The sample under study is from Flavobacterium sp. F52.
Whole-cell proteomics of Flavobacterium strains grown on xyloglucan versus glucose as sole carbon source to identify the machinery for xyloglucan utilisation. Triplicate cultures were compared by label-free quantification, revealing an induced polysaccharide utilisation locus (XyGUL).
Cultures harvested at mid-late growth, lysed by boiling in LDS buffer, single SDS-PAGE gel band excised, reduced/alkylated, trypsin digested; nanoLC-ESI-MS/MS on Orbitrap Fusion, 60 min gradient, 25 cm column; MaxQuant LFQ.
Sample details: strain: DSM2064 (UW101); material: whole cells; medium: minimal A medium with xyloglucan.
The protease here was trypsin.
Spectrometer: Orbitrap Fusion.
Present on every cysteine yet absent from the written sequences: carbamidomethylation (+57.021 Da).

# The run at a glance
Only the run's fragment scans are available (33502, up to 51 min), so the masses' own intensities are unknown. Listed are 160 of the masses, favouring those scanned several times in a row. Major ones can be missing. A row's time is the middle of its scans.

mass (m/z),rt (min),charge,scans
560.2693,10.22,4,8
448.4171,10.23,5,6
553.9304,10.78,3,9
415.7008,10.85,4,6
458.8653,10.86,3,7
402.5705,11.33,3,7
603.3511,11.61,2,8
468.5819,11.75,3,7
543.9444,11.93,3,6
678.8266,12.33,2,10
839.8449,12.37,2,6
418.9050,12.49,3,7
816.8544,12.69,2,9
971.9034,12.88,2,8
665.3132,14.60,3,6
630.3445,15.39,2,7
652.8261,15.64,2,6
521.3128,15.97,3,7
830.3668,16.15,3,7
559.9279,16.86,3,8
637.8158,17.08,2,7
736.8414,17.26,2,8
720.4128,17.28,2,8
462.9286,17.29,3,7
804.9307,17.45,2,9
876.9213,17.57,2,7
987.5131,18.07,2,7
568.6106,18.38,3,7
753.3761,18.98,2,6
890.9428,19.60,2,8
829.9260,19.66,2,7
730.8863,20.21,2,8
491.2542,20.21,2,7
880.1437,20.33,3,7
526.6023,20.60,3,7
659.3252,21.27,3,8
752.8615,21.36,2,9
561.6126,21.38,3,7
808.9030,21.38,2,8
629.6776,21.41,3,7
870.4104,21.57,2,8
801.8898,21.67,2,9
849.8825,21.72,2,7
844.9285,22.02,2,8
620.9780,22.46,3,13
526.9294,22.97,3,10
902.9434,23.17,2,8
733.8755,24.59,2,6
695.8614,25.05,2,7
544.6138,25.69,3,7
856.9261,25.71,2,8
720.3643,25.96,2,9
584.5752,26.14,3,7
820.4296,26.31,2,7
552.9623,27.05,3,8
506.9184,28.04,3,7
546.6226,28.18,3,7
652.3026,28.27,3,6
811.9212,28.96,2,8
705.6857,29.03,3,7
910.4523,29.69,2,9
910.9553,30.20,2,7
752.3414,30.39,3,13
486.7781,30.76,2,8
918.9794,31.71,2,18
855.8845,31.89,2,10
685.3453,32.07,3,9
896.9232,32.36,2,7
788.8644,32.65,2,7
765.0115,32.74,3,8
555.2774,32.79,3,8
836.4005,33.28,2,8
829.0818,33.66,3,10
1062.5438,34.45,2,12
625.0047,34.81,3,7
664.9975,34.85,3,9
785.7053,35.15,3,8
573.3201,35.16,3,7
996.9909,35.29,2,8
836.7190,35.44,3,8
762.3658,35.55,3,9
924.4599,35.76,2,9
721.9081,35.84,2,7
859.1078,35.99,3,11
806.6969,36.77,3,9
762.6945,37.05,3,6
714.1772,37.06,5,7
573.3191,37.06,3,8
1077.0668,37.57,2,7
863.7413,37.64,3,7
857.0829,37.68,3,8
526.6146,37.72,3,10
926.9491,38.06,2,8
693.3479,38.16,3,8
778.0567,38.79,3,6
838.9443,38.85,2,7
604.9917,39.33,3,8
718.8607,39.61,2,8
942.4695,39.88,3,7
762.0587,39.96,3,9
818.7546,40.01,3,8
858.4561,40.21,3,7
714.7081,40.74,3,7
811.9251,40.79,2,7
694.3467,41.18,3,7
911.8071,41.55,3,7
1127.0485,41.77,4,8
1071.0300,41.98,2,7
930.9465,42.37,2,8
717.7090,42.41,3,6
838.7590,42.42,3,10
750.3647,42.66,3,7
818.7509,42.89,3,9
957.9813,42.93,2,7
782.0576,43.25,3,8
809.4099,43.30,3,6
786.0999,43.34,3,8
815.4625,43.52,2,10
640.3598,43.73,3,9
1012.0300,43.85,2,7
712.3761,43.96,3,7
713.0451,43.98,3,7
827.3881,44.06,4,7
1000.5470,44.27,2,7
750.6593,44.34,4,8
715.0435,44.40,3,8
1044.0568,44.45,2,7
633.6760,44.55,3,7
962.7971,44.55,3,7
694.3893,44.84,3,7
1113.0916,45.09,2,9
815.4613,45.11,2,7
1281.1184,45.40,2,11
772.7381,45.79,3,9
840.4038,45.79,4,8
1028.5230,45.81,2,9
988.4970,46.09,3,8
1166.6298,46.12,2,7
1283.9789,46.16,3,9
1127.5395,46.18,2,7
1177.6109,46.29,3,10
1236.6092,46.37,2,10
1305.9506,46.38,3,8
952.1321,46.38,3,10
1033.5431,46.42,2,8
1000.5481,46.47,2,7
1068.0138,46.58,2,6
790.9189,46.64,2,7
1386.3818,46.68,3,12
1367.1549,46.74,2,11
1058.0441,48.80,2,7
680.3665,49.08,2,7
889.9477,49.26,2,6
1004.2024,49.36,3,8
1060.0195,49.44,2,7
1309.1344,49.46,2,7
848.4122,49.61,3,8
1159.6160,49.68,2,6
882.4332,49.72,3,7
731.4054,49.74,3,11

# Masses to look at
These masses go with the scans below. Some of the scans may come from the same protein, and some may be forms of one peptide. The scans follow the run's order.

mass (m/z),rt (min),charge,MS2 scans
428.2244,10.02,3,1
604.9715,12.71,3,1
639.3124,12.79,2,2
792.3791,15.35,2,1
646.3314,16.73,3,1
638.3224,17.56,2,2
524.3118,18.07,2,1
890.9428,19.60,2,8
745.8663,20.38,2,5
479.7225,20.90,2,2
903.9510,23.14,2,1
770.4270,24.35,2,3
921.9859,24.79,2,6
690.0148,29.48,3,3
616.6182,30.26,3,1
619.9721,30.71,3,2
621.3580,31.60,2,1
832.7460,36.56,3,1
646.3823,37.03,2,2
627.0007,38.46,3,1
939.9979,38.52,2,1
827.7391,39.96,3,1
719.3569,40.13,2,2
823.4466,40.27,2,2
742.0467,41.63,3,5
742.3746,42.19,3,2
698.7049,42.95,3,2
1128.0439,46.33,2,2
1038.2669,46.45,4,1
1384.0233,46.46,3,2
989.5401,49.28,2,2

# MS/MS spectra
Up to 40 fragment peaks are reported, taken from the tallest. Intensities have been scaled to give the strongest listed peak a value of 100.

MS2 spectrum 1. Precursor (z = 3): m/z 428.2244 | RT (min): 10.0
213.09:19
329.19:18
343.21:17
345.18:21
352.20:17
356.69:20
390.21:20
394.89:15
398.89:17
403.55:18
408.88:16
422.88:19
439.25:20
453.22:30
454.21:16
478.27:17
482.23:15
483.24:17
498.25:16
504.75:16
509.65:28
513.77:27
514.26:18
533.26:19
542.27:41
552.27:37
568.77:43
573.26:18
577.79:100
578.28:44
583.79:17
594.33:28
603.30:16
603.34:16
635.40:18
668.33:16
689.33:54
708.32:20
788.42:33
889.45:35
Identified fragments:
y_3 +YDR 453.22
y_4 +V 552.27
y_5 +H 689.33
y_5^2 345.18
y_6 +V 788.42
y_7 +T 889.45
y_8^2 +H 513.77
y_9^2 +G 542.27
y_10^2 +A 577.79
b_6 594.33
y_8-18^2 504.75
y_9-18^2 533.26
y_10-18^2 568.77
Top hit: KAGHTVHVYDR (prob. 99%)

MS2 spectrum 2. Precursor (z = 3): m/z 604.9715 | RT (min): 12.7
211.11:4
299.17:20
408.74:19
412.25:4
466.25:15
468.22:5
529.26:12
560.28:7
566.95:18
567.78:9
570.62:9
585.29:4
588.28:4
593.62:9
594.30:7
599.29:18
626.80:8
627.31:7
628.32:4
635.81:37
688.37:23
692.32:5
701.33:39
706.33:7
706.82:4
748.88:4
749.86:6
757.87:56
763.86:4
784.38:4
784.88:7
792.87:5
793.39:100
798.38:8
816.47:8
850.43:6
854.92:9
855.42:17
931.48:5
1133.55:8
Identified fragments:
y_4 560.28
y_5 +K 688.37
y_6 +K 816.47
y_6^2 408.74
y_7 +D 931.48
y_7^2 466.25
y_9 +SD 1133.55
y_10^2 +H 635.81
y_11^2 +M 701.33
y_12^2 +I 757.87
y_13^2 +A 793.39
y_13^3 529.26
y_14^3 +L 566.95
b_3 +NLA 299.17
b_4 +I 412.25
b_11^2 627.31
y_10-18^2 626.80
y_11-18^2 692.32
y_13-18^2 784.38
y_13-17^2 784.88
precursor-17^3 599.29
Top hit: NLAIMHSDDKKEQQR (prob. 99%)

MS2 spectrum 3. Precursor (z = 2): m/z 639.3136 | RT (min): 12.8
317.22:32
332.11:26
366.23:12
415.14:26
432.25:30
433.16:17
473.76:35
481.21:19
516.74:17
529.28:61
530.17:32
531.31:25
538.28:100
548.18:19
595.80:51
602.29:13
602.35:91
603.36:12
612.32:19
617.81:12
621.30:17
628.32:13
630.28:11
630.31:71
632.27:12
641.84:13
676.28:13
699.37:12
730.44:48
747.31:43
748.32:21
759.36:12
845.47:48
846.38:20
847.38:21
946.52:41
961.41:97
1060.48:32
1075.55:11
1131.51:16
Identified fragments:
y_3 +VAK 317.22
y_4 +D 432.25
y_5 +V 531.31
y_6 +A 602.35
y_7 +K 730.44
y_8 +D 845.47
y_9 +T 946.52
y_9^2 473.76
y_10 +E 1075.55
y_10^2 538.28
y_11^2 +D 595.80
b_3 +SDE 332.11
b_4 +T 433.16
b_5 +D 548.18
b_6 +K 676.28
b_7 +A 747.31
b_8 +V 846.38
b_9 +D 961.41
b_9^2 481.21
b_10 +V 1060.48
b_11 +A 1131.51
y_10-18^2 529.28
b_4-18 415.14
b_5-18 530.17
precursor-18^2 630.31
Top hit: SDETDKAVDVAK (prob. 99%)

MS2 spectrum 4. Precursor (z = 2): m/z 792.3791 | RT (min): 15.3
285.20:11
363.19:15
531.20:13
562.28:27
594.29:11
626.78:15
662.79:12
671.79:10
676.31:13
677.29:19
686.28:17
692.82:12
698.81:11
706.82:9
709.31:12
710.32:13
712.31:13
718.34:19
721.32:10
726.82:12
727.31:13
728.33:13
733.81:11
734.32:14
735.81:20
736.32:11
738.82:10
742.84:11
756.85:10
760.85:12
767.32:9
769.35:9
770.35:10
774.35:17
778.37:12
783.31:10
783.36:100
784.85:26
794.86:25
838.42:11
Identified fragments:
y_3 +SEK 363.19
y_5 +AQ 562.28
y_13^2 728.33
b_5 594.29
b_6 +D 709.31
b_13-18^2 710.32
Top hit: KTSNYDEALAQSEK (prob. 90%)

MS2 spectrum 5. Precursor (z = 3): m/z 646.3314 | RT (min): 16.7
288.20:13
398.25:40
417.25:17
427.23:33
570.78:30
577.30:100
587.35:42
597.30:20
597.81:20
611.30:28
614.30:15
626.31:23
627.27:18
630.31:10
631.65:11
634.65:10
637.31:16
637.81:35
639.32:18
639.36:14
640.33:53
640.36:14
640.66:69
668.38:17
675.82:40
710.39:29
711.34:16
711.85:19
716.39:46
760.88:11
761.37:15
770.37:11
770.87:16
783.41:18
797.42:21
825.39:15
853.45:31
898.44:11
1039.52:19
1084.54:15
Identified fragments:
y_2 +LR 288.20
y_3 +E 417.25
y_5 +AV 587.35
y_6 +E 716.39
y_7 +H 853.45
y_7^2 427.23
y_9 +GE 1039.52
y_10^2 +T 570.78
y_11^2 +S 614.30
y_15^2 770.37
b_4 398.25
b_7 +PSG 639.36
b_8 +A 710.39
b_9 +S 797.42
b_12 +TGE 1084.54
b_13^2 +H 611.30
b_14^2 +E 675.82
b_15^2 +A 711.34
b_16^2 +V 760.88
b_17^2 +E 825.39
y_15-18^2 761.37
precursor-18^3 640.33
precursor-17^3 640.66
y_15^2 13C 770.87
Top hit: RAAVPSGASTGEHEAVELR (prob. 99%)

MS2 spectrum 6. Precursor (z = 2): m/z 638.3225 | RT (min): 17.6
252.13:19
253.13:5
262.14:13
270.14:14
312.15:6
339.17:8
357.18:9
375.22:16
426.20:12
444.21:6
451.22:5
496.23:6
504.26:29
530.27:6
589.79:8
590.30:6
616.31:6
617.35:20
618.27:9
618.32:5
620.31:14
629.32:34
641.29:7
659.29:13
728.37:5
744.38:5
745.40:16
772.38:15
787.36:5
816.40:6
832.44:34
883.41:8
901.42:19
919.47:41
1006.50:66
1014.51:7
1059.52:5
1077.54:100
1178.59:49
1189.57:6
Identified fragments:
y_2 +DK 262.14
y_3 +I 375.22
y_4 +E 504.26
y_5 +L 617.35
y_6 +Q 745.40
y_7 +S 832.44
y_8 +S 919.47
y_9 +S 1006.50
y_10 +A 1077.54
y_11 +T 1178.59
y_11^2 589.79
b_3 +PTA 270.14
b_4 +S 357.18
b_5 +S 444.21
b_7 +SQ 659.29
b_8 +L 772.38
b_9 +E 901.42
b_10 +I 1014.51
y_6-17 728.37
y_10-18 1059.52
y_10-18^2 530.27
b_3-18 252.13
b_4-18 339.17
b_5-18 426.20
b_7-18 641.29
b_9-18 883.41
a_8 744.38
precursor-18^2 629.32
Top hit: PTASSSQLEIDK (prob. 99%)

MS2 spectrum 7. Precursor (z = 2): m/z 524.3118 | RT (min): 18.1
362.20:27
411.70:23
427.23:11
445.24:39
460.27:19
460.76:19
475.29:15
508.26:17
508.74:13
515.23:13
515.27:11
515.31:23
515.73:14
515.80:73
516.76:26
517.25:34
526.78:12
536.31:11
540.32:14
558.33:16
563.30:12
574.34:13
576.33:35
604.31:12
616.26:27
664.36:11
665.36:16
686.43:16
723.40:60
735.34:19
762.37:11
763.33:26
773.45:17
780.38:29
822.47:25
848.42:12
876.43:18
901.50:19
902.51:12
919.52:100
Identified fragments:
y_3 +SQK 362.20
y_4 +I 475.29
y_5 +T 576.33
y_6 +F 723.40
y_7 +V 822.47
y_8 +P 919.52
y_8^2 460.27
b_6 686.43
b_7 +S 773.45
b_8 +Q 901.50
y_5-18 558.33
y_8-17 902.51
precursor-18^2 515.31
precursor-17^2 515.80
internal-PVFT 445.24
y_8^2 13C 460.76
Top hit: KPVFTISQK (prob. 99%)

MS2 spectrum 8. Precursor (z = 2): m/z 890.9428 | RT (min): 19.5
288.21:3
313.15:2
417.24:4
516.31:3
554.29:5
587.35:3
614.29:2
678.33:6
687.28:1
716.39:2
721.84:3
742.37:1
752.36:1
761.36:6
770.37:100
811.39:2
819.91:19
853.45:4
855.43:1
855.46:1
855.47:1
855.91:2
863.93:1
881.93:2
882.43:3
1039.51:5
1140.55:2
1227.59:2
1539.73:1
Against scan 5, this peptide measures about 156.10 Da lighter. Shared peaks include that scan's y_2, y_3, y_5, y_6, y_7, y_9, y_11^2 and y_15^2. Shifted by that mass: scan 5's b_8 to 554.29 (b_7 here).
Identified fragments:
y_2 +LR 288.21
y_3 +E 417.24
y_4 +V 516.31
y_5 +A 587.35
y_6 +E 716.39
y_7 +H 853.45
y_9 +GE 1039.51
y_10 +T 1140.55
y_11 +S 1227.59
y_11^2 614.29
y_13^2 +GA 678.33
y_14^2 +S 721.84
y_15 +P 1539.73
y_15^2 770.37
y_16^2 +V 819.91
y_17^2 +A 855.43
b_7 554.29
b_9 +ST 742.37
y_15-18^2 761.36
y_16-17^2 811.39
precursor-18^2 881.93
precursor-17^2 882.43
Top hit: AAVPSGASTGEHEAVELR (prob. 99%)

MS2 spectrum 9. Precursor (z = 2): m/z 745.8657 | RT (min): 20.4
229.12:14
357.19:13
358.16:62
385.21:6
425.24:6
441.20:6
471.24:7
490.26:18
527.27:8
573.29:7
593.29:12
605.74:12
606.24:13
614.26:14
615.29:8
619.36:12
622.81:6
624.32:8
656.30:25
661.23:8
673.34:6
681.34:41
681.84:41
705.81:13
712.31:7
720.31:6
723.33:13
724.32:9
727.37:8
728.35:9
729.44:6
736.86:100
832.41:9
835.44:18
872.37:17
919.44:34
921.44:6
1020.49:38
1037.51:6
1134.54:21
Identified fragments:
y_4 490.26
y_7 +DNI 832.41
y_8 +S 919.44
y_9 +T 1020.49
b_2 +LD 229.12
b_3 +E 358.16
b_4 +L 471.24
y_11-18^2 622.81
precursor-18^2 736.86
Top hit: LDELTSDNISQQK (prob. 99%)

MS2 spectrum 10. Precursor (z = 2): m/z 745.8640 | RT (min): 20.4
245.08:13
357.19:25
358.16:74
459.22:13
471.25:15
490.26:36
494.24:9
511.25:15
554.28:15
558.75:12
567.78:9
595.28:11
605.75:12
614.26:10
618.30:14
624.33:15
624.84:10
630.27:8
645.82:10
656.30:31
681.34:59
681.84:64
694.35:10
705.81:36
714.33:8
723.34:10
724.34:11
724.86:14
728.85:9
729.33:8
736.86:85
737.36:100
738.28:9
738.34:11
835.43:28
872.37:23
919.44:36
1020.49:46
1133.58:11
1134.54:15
The same precursor as scan 9 and at about the same time. Recurring here: scan 9's b_3, b_4, y_4, y_8 and y_9.
Identified fragments:
y_4 490.26
y_8 919.44
y_9 +T 1020.49
y_10 +L 1133.58
b_3 +LDE 358.16
b_4 +L 471.25
b_5-18 554.28
precursor-18^2 736.86
precursor-17^2 737.36
Top hit: LDELTSDNISQQK (prob. 90%)

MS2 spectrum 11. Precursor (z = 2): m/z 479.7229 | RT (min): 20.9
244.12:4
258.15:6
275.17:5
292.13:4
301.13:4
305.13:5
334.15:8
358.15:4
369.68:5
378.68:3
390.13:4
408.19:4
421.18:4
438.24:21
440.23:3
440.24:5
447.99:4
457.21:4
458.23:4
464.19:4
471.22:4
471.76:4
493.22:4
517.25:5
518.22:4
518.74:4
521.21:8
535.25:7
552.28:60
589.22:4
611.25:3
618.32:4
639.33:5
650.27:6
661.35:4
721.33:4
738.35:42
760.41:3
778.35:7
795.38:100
Identified fragments:
y_2 +QK 275.17
y_3 +Y 438.24
y_4 +N 552.28
y_5 +W 738.35
y_5^2 369.68
y_6 +G 795.38
b_4 521.21
y_4-17 535.25
y_5-17 721.33
y_6-17 778.35
a_4 493.22
internal-YQ 292.13
internal-WN 301.13
internal-GWN 358.15
internal-WNY 464.19
Top hit: YGWNYQK (prob. 99%)

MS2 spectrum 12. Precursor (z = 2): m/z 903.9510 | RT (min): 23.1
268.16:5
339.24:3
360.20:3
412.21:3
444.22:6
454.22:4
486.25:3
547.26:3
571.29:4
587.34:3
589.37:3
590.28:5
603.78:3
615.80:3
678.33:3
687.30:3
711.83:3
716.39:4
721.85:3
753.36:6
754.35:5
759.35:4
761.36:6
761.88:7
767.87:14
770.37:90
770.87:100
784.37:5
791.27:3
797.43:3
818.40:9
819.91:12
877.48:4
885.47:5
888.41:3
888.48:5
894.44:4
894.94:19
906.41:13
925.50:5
Identified fragments:
y_5 587.34
y_6 +E 716.39
y_13^2 678.33
y_14^2 +S 721.85
y_15^2 +P 770.37
y_16^2 +V 819.91
b_3 +(+26.02)-AAV 268.16
y_15-18^2 761.36
precursor-18^2 894.94
y_15^2 13C 770.87
Top hit: (+26.02)-AAVPSGASTGEHEAVELR (prob. 35%)

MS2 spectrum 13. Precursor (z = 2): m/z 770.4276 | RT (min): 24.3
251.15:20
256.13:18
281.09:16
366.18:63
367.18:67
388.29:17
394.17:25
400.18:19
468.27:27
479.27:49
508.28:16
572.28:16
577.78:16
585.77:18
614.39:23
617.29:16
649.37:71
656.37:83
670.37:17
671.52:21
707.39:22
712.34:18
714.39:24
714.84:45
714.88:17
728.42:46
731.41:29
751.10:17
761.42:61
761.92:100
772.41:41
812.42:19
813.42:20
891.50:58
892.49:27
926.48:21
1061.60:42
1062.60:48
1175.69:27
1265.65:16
Identified fragments:
y_3 +LKK 388.29
y_5 +PE 614.39
y_6 +N 728.42
y_7 +Y 891.50
y_9 +GI 1061.60
y_11^2 +HL 656.37
b_3 +LDH 366.18
b_4 +L 479.27
b_6 +GI 649.37
b_7 +Y 812.42
b_8 +N 926.48
b_11 +PEL 1265.65
precursor-18^2 761.42
precursor-17^2 761.92
b_7 13C 813.42
y_9 13C 1062.60
Top hit: LDHLGIYNPELKK (prob. 99%)

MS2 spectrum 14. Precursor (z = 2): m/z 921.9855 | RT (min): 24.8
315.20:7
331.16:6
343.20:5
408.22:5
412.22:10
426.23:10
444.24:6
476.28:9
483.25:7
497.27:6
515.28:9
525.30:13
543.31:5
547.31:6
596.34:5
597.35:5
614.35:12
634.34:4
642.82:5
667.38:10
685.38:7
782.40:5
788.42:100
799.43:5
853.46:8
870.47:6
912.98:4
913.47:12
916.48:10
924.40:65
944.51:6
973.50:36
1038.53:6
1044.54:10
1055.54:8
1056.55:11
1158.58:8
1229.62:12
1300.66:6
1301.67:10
Identified fragments:
y_4 476.28
y_5 +A 547.31
y_6 +S 634.34
y_8 +PG 788.42
y_9 +Q 916.48
y_10 +G 973.50
y_11 +A 1044.54
y_12 +N 1158.58
y_13 +A 1229.62
y_14 +A 1300.66
b_4 343.20
b_6 +SI 543.31
b_7 +A 614.35
b_8 +A 685.38
b_9 +N 799.43
b_10 +A 870.47
b_12 +GQ 1055.54
b_5-18 412.22
b_6-18 525.30
b_7-18 596.34
b_8-18 667.38
b_9-17 782.40
b_12-17 1038.53
a_4 315.20
precursor-18^2 912.98
precursor-17^2 913.47
internal-SGVS 331.16
y_14 13C 1301.67
Top hit: VSGVSIAANAGQPGSASTIR (prob. 99%)

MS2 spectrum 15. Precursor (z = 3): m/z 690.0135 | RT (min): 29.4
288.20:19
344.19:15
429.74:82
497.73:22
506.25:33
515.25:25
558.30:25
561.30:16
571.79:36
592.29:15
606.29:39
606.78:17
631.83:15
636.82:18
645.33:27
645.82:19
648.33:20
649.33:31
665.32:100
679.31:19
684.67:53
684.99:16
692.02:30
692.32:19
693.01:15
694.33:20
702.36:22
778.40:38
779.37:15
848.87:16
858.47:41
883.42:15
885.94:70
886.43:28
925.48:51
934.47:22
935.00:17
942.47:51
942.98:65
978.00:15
Identified fragments:
y_5 665.32
y_6 +I 778.40
y_7 +F 925.48
y_15^2 934.47
b_11^2 645.82
b_12^2 +I 702.36
b_11-18^2 636.82
Top hit: LSQDKN(+0.98)QSQLFIETPYR (prob. 20%); or LSQDKNQSQLFIETPYR selected as M+1 (prob. 15%); or LSQDKNQSQ(+0.98)LFIETPYR (prob. 15%); or LSQDKNQ(+0.98)SQLFIETPYR (prob. 5%)

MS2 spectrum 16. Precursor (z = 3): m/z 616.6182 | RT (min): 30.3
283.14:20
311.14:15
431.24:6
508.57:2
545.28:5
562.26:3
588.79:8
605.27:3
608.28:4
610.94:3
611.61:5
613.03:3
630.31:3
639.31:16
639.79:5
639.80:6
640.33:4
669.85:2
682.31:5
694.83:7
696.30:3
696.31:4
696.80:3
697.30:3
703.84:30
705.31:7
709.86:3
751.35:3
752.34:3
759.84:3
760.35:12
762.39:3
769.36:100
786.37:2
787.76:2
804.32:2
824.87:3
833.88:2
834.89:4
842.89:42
Identified fragments:
y_3 +FHK 431.24
y_6 +PEE 786.37
y_8^2 +FR 545.28
y_9^2 +S 588.79
y_10^2 +T 639.31
y_11^2 +E 703.84
y_12^2 +M 769.36
y_13^2 +F 842.89
y_13^3 562.26
b_2 +YF 311.14
y_10-18^2 630.31
y_11-18^2 694.83
y_12-18^2 760.35
y_13-18^2 833.88
a_2 283.14
precursor-17^3 610.94
Top hit: YFMETSFRPEEFHK (prob. 99%)

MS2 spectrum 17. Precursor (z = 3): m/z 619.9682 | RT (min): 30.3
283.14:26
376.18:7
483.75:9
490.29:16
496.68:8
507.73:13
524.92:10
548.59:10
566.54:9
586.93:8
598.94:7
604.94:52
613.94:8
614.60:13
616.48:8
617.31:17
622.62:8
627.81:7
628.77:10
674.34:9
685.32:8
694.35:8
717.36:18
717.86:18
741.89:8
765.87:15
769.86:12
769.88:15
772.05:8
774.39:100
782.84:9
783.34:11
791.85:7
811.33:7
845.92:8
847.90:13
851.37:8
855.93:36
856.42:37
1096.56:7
Identified fragments:
y_4 490.29
y_9 1096.56
y_10^2 +H 617.31
y_12^2 +SL 717.36
y_13^2 +N 774.39
y_14^2 +Y 855.93
b_14^2 856.42
y_13-17^2 765.87
b_14-17^2 847.90
a_2 283.14
y_12^2 13C 717.86
Top hit: FYNSLHENYSILTEK (prob. 99%)

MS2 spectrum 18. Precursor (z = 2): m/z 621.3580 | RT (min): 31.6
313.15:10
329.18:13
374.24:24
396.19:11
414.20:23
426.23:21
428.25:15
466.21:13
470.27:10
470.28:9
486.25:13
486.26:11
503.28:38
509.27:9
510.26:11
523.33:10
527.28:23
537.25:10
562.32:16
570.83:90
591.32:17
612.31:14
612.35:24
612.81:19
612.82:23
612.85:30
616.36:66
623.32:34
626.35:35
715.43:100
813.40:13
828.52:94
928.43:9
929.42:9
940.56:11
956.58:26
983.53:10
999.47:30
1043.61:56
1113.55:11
Identified fragments:
y_3 +NIK 374.24
y_4 +E 503.28
y_5 +L 616.36
y_6 +V 715.43
y_7 +L 828.52
y_8 +Q 956.58
y_9 +S 1043.61
y_10^2 +P 570.83
b_4 414.20
b_5 +L 527.28
b_6 +V 626.35
y_4-17 486.25
y_8-17^2 470.28
y_10-17^2 562.32
b_4-18 396.19
b_5-18 509.27
b_5-17 510.26
precursor-18^2 612.35
precursor-17^2 612.85
internal-PSQ 313.15
internal-SQL 329.18
internal-PSQL 426.23
Top hit: TPSQLVLENIK (prob. 99%)
Further peaks fit a co-eluting peptide: KIADYIAMGMK (2+, m/z 620.83): b_4 428.25, y_4 466.21, y_5 537.25, b_5 591.32, y_7 813.40, y_9 999.47

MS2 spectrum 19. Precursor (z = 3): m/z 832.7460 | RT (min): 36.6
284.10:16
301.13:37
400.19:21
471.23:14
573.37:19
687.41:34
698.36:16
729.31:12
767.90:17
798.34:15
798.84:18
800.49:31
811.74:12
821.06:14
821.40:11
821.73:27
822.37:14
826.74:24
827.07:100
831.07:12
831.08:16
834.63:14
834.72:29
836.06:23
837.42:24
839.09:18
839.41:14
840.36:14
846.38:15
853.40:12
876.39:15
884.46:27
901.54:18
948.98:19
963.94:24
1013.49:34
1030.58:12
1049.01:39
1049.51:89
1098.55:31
Identified fragments:
y_5 573.37
y_6 +N 687.41
y_7 +I 800.49
y_8 +T 901.54
y_9 +E 1030.58
y_15^2 884.46
y_16^2 +E 948.98
y_17^2 +E 1013.49
y_18^2 +A 1049.01
y_19^2 +V 1098.55
b_2 +WN 301.13
b_3 +V 400.19
b_4 +A 471.23
b_6 +EE 729.31
b_13^2 798.34
b_2-17 284.10
b_14-17^2 840.36
precursor-18^3 826.74
precursor-17^3 827.07
b_13^2 13C 798.84
y_18^2 13C 1049.51
Top hit: WNVAEESFM(+15.99)KNNETINTLALR (prob. 99%)

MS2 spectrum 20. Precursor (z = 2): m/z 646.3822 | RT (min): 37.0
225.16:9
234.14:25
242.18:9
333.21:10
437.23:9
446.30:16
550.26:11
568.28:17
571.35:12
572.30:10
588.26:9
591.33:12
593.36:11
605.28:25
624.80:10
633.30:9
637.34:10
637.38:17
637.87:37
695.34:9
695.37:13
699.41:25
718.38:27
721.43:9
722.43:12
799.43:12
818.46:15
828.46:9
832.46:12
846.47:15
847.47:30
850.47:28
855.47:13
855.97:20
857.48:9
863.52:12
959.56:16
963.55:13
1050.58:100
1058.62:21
Identified fragments:
y_2 +SK 234.14
y_3 +V 333.21
y_4 +L 446.30
y_5 +F 593.36
y_6 +Q 721.43
y_7 +E 850.47
y_8 +L 963.55
y_9 +S 1050.58
b_2 +KI 242.18
b_5 +SLE 571.35
b_6 +Q 699.41
b_7 +F 846.47
b_8 +L 959.56
b_9 +V 1058.62
y_7-18 832.46
b_2-17 225.16
b_7-18 828.46
precursor-18^2 637.38
precursor-17^2 637.87
Top hit: KISLEQFLVSK (prob. 99%)

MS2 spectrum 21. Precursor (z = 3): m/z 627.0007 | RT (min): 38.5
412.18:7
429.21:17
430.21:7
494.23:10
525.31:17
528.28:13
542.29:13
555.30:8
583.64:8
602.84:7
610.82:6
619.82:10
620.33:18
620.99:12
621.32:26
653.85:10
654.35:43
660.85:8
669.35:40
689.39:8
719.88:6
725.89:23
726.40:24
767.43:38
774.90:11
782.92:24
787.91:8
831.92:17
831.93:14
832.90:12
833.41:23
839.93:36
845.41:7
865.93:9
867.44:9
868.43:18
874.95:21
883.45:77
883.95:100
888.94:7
Identified fragments:
y_4 525.31
y_5 +E 654.35
y_6 +L 767.43
y_9^2 +DNL 555.30
y_10^2 +E 619.82
y_11^2 +V 669.35
y_12^2 +L 725.89
y_13^2 +N 782.92
y_14^2 +N 839.93
y_15^2 +S 883.45
b_4 429.21
b_5 +L 542.29
y_10-18^2 610.82
y_11-17^2 660.85
y_15-17^2 874.95
b_4-17 412.18
precursor-18^3 620.99
precursor-17^3 621.32
y_12^2 13C 726.40
y_15^2 13C 883.95
Top hit: ISNNLVEDNLLEHLQK (prob. 99%)

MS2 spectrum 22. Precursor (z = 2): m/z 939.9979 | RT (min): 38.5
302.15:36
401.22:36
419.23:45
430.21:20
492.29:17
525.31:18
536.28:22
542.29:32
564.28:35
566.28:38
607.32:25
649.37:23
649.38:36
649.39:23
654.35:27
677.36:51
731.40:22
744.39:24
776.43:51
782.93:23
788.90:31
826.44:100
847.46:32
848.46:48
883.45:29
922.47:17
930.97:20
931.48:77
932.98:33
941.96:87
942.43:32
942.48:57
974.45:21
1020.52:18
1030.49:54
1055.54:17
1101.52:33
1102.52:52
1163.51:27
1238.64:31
Same neutral mass as scan 21, in a different charge state and at about the same time. Shared peaks include scan 21's b_5, y_4, y_5, y_13^2 and y_15^2.
Identified fragments:
y_4 525.31
y_5 +E 654.35
y_10 1238.64
y_13^2 +NLV 782.93
y_15^2 +SN 883.45
b_5 542.29
precursor-17^2 931.48
Top hit: ISNNLVEDNLLEHLQK (prob. 90%)
Further peaks fit a co-eluting peptide: GPFVYLVAGDNPEVNASK (2+, m/z 938.97): b_3 302.15, b_4 401.22, b_5 564.28, b_6 677.36, y_7 744.39, b_7 776.43, b_8 847.46, y_11 1101.52

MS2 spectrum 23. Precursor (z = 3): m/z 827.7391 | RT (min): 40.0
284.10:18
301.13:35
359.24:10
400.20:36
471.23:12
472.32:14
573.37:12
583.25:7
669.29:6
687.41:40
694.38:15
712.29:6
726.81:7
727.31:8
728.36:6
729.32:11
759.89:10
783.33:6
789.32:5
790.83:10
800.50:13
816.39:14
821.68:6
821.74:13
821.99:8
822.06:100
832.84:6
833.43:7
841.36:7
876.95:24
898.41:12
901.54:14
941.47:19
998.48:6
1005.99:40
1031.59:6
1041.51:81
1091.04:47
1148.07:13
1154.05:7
Against scan 19, this peptide measures about 15.02 Da lighter. Recurring here: that scan's b_2, b_3, b_4, b_6, y_5, y_6, y_7 and y_8. Moved by the same mass, divided by the ion's charge: scan 19's b_13^2 to 790.83, y_15^2 to 876.95, y_16^2 to 941.47, y_17^2 to 1005.99, y_18^2 to 1041.51.
Identified fragments:
y_3 +ALR 359.24
y_4 +L 472.32
y_5 +T 573.37
y_6 +N 687.41
y_7 +I 800.50
y_8 +T 901.54
y_12^2 694.38
y_13^2 +M 759.89
y_14^2 +F 833.43
y_15^2 +S 876.95
y_16^2 +E 941.47
y_17^2 +E 1005.99
y_18^2 +A 1041.51
y_19^2 +V 1091.04
y_20^2 +N 1148.07
b_2 +WN 301.13
b_3 +V 400.20
b_4 +A 471.23
b_6 +EE 729.32
b_11^2 669.29
b_13^2 +NE 790.83
b_14^2 +T 841.36
b_20^2 1154.05
b_2-17 284.10
b_5-17 583.25
b_6-17 712.29
b_14-17^2 832.84
precursor-18^3 821.74
precursor-17^3 822.06
Top hit: WNVAEESFMKN(+0.98)NETINTLALR (prob. 80%); or WNVAEESFMKNN(+0.98)ETINTLALR (prob. 15%)
The fragments leave the site open.

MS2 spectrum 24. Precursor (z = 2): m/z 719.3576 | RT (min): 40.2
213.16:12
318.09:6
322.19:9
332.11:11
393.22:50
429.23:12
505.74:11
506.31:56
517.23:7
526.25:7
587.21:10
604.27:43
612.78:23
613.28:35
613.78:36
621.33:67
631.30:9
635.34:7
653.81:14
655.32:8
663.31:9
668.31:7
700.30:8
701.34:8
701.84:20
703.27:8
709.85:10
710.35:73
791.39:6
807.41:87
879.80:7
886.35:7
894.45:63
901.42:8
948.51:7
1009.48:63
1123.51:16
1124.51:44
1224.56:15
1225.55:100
Identified fragments:
y_2 +FR 322.19
y_3 +A 393.22
y_4 +I 506.31
y_5 +D 621.33
y_6 +W 807.41
y_7 +S 894.45
y_8 +D 1009.48
y_9 +D 1124.51
y_10 +T 1225.55
y_10^2 613.28
b_2 +IV 213.16
b_4 +TD 429.23
b_6 +DS 631.30
y_10-18^2 604.27
y_11-18^2 653.81
b_5-18 526.25
precursor-18^2 710.35
internal-DDS 318.09
internal-TDD 332.11
y_10^2 13C 613.78
Top hit: IVTDDSWDIAFR (prob. 90%)

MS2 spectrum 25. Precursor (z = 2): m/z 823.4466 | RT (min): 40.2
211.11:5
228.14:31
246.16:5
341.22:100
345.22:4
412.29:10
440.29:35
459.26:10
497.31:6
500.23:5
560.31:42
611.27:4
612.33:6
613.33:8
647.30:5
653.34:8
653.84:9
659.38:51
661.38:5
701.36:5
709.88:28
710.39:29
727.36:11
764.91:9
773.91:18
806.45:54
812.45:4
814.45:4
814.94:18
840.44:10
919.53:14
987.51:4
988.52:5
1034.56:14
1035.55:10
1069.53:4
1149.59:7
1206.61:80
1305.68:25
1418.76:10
Identified fragments:
y_2 +AR 246.16
y_3 +V 345.22
y_4 +N 459.26
y_5 +T 560.31
y_6 +V 659.38
y_7 +F 806.45
y_8 +L 919.53
y_9 +D 1034.56
y_10 +D 1149.59
y_11 +G 1206.61
y_12 +V 1305.68
y_12^2 653.34
y_13 +L 1418.76
y_13^2 709.88
y_14^2 +Q 773.91
b_2 +VQ 228.14
b_3 +L 341.22
b_4 +V 440.29
b_5 +G 497.31
b_6 +D 612.33
b_7 +D 727.36
b_8 +L 840.44
b_9 +F 987.51
y_13-17^2 701.36
y_14-18^2 764.91
b_2-17 211.11
a_4 412.29
a_8 812.45
precursor-18^2 814.45
precursor-17^2 814.94
y_12^2 13C 653.84
y_13^2 13C 710.39
b_9 13C 988.52
Top hit: VQLVGDDLFVTNVAR (prob. 99%)

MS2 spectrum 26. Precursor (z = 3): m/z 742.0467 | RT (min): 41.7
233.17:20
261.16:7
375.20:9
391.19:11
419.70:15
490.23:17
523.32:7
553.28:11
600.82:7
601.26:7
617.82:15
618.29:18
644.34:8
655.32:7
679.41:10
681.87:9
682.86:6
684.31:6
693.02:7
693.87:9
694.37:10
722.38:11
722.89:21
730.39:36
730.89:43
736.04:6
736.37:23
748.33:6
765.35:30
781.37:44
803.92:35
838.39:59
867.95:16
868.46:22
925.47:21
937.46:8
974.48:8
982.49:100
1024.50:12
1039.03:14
Identified fragments:
y_5 553.28
y_6 +M 684.31
y_7 +P 781.37
y_7^2 391.19
y_8 +G 838.39
y_8^2 419.70
y_9 +V 937.46
y_10 +S 1024.50
y_12^2 +PL 617.82
y_13^2 +K 681.87
y_14^2 +P 730.39
y_15^2 +F 803.92
y_16^2 +Q 867.95
y_17^2 +D 925.47
y_18^2 +N 982.49
y_18^3 655.32
y_19^2 +L 1039.03
y_19^3 693.02
b_2 +FL 261.16
b_3 +N 375.20
b_4 +D 490.23
b_5 +Q 618.29
b_6 +F 765.35
b_10^2 600.82
b_11^2 +S 644.34
b_12^2 +V 693.87
b_13^2 +G 722.38
b_5-17 601.26
b_6-17 748.33
a_2 233.17
precursor-18^3 736.04
precursor-17^3 736.37
internal-PKPLS 523.32
b_12^2 13C 694.37
y_14^2 13C 730.89
y_16^2 13C 868.46
Top hit: FLNDQFPKPLSVGPMAGFMK (prob. 99%)

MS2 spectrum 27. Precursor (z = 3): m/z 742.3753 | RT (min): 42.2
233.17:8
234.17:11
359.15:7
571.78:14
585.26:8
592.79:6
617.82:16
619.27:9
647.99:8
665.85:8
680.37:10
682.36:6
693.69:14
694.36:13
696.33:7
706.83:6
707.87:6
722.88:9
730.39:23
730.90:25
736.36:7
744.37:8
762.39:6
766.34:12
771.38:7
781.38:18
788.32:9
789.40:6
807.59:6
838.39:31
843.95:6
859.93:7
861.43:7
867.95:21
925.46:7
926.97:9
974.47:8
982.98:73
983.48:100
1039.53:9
Relative to scan 26, the neutral mass is about 0.99 Da heavier. The peaks in common include that scan's y_7, y_8, y_12^2, y_14^2, y_16^2 and y_17^2. Shifted by that mass, divided by the ion's charge: scan 26's b_5 to 619.27, b_6 to 766.34, b_12^2 to 694.36, b_13^2 to 722.88, y_18^2 to 982.98.
Identified fragments:
y_7 781.38
y_8 +G 838.39
y_12^2 617.82
y_14^2 +PK 730.39
y_16^2 +QF 867.95
y_17^2 +D 925.46
y_18^2 +N(+0.98) 982.98
y_19^2 +L 1039.53
b_5 619.27
b_6 +F 766.34
b_12^2 694.36
b_13^2 +G 722.88
b_18^2 974.47
b_10-17^2 592.79
b_14-18^2 762.39
precursor-18^3 736.36
y_14^2 13C 730.90
y_18^2 13C 983.48
Top hit: FLN(+0.98)DQFPKPLSVGPMAGFMK (prob. 98%)

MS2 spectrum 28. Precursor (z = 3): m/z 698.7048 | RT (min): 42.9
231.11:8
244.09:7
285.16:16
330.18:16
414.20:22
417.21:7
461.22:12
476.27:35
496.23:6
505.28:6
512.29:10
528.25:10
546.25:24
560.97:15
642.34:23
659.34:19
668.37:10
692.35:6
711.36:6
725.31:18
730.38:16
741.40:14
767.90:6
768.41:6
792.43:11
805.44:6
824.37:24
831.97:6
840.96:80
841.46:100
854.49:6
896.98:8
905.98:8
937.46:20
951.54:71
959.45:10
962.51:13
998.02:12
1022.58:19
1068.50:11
Identified fragments:
y_4 505.28
y_5 +H 642.34
y_6 +V 741.40
y_7 +L 854.49
y_8 +P 951.54
y_8^2 476.27
y_9 +A 1022.58
y_12^2 +AEL 668.37
y_14^2 +TF 792.43
y_15^2 +P 840.96
y_17^2 +NE 962.51
y_18^2 +A 998.02
b_3 +VAN 285.16
b_4 +E 414.20
b_9 959.45
y_15-18^2 831.97
y_16-17^2 896.98
internal-NE 244.09
internal-PTFA 417.21
internal-HNMI 496.23
internal-PTFAE 546.25
internal-PTFAEL 659.34
internal-PLVHNM 692.35
y_15^2 13C 841.46
Top hit: VANEPTFAELAPLVHNMIK (prob. 99%)

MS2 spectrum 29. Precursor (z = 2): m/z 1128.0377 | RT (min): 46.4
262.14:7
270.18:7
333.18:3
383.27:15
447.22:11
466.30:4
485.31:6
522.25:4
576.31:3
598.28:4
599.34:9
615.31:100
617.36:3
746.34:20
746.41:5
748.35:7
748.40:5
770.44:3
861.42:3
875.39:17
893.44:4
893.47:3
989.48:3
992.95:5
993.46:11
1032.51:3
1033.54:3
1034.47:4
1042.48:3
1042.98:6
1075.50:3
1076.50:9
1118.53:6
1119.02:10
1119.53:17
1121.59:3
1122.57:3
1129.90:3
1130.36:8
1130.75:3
Identified fragments: none made
Top hit: no confident match
Some peaks fit a peptide that may have been co-isolated: VAVLTDFDGNFSIEMPANADK (2+, m/z 1127.54): y_2 262.14, b_3 270.18, y_3 333.18, b_4 383.27, y_4 447.22, b_6 599.34, y_6 615.31, b_7 746.41, b_10 1032.51, y_10 1075.50

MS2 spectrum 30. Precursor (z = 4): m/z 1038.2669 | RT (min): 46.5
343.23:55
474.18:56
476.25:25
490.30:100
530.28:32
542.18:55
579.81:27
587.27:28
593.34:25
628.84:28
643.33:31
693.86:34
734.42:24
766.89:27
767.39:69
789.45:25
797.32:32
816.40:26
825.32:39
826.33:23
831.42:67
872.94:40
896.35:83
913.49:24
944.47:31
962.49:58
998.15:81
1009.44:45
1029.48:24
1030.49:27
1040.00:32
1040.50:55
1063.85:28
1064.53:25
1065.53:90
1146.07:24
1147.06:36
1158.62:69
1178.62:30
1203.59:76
Identified fragments:
y_3 +PVK 343.23
y_4 +F 490.30
y_6 +MI 734.42
y_10^2 643.33
y_21^2 1147.06
y_22^2 +I 1203.59
y_27^3 998.15
b_5 476.25
b_10 962.49
b_12 +PV 1158.62
b_10-18 944.47
internal-PMMN 474.18
internal-PMMNI 587.27
Top hit: YVGGVSANTLPVPMMNIIN(+0.98)GGSHSDAPIAFQEFMIFPVK (prob. 50%)

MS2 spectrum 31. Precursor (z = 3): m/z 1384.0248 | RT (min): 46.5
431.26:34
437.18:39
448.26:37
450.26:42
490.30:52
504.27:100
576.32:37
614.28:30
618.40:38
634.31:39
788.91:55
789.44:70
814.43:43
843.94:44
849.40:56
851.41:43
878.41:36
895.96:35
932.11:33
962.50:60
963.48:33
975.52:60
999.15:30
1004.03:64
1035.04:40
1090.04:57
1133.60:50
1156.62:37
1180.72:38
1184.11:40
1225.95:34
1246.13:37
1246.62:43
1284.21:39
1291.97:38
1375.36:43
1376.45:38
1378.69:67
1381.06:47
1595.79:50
Identified fragments: none made
Top hit: none found

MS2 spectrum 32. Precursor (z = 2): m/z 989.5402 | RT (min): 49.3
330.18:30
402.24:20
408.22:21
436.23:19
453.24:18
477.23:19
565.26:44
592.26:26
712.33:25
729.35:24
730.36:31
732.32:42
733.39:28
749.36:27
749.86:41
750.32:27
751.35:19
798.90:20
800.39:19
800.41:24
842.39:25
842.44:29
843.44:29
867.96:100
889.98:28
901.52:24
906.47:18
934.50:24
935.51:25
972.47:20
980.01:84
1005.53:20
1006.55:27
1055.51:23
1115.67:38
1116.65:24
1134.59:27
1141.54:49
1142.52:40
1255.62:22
Identified fragments:
y_8 901.52
y_10 +TL 1115.67
b_4 477.23
b_5 +D 592.26
b_7 +GT 750.32
b_3-18 330.18
b_7-18 732.32
Top hit: VTFEDGTITLIQLELTGK (prob. 90%)
Further peaks fit a co-eluting peptide: QNPIEFIEAGDIGAAVGFK (2+, m/z 988.51): b_4 453.24, b_6 729.35, b_7 842.44, y_10 934.50, y_11 1005.53

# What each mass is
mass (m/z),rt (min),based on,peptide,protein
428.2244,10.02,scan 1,KAGHTVHVYDR,-
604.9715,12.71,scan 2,NLAIMHSDDKKEQQR,-
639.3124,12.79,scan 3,SDETDKAVDVAK,-
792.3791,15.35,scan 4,KTSNYDEALAQSEK,-
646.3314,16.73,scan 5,RAAVPSGASTGEHEAVELR,eno
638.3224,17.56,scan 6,PTASSSQLEIDK,-
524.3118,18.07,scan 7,KPVFTISQK,-
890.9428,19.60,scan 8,AAVPSGASTGEHEAVELR,eno
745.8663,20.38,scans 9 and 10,LDELTSDNISQQK,-
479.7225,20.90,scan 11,YGWNYQK,-
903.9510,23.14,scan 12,(+26.02)-AAVPSGASTGEHEAVELR (only a guess),"eno, if the peptide is right"
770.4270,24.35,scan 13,LDHLGIYNPELKK,-
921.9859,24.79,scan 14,VSGVSIAANAGQPGSASTIR,-
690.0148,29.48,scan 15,LSQDKN(+0.98)QSQLFIETPYR (only a guess),-
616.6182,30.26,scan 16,YFMETSFRPEEFHK,Polyketide synthase (A0AAC9CZ63)
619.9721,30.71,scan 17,FYNSLHENYSILTEK,-
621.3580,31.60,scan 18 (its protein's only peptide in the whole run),TPSQLVLENIK,Intradiol ring-cleavage dioxygenase (A0A444VTF9) (rests on one peptide)
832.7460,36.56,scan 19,WNVAEESFM(+15.99)KNNETINTLALR,-
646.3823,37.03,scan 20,KISLEQFLVSK,-
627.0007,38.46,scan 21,ISNNLVEDNLLEHLQK,Polyketide synthase (A0AAC9CZ63)
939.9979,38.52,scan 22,ISNNLVEDNLLEHLQK,Polyketide synthase (A0AAC9CZ63)
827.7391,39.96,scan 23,WNVAEESFMKN(+0.98)NETINTLALR (site uncertain),-
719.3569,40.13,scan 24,IVTDDSWDIAFR,HmuY protein (A0AAC9GIJ9) (or a close relative)
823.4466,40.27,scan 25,VQLVGDDLFVTNVAR,eno
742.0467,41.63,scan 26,FLNDQFPKPLSVGPMAGFMK,-
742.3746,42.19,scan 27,FLN(+0.98)DQFPKPLSVGPMAGFMK,-
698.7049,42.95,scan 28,VANEPTFAELAPLVHNMIK,-
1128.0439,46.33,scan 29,unassigned,-
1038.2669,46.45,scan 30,YVGGVSANTLPVPMMNIIN(+0.98)GGSHSDAPIAFQEFMIFPVK (uncertain),"eno, if the peptide is right"
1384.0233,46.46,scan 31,unassigned,-
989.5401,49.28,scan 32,VTFEDGTITLIQLELTGK,OsmC family protein (A0A444VZG1)

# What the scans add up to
- Scans 5, 8 and 25: 3 peptides of Enolase (eno, A0A1G5J9T9, Flavobacterium anhuiense). These scans cover residues 34-52 and 311-325 of its 430 residues. Scans 12 and 30 may belong here too.
- Scans 16, 21 and 22: 2 peptides of Polyketide synthase (BB050_00579, A0AAC9CZ63, Flavobacterium anhuiense). These scans cover residues 179-192 and 432-447 of its 534 residues.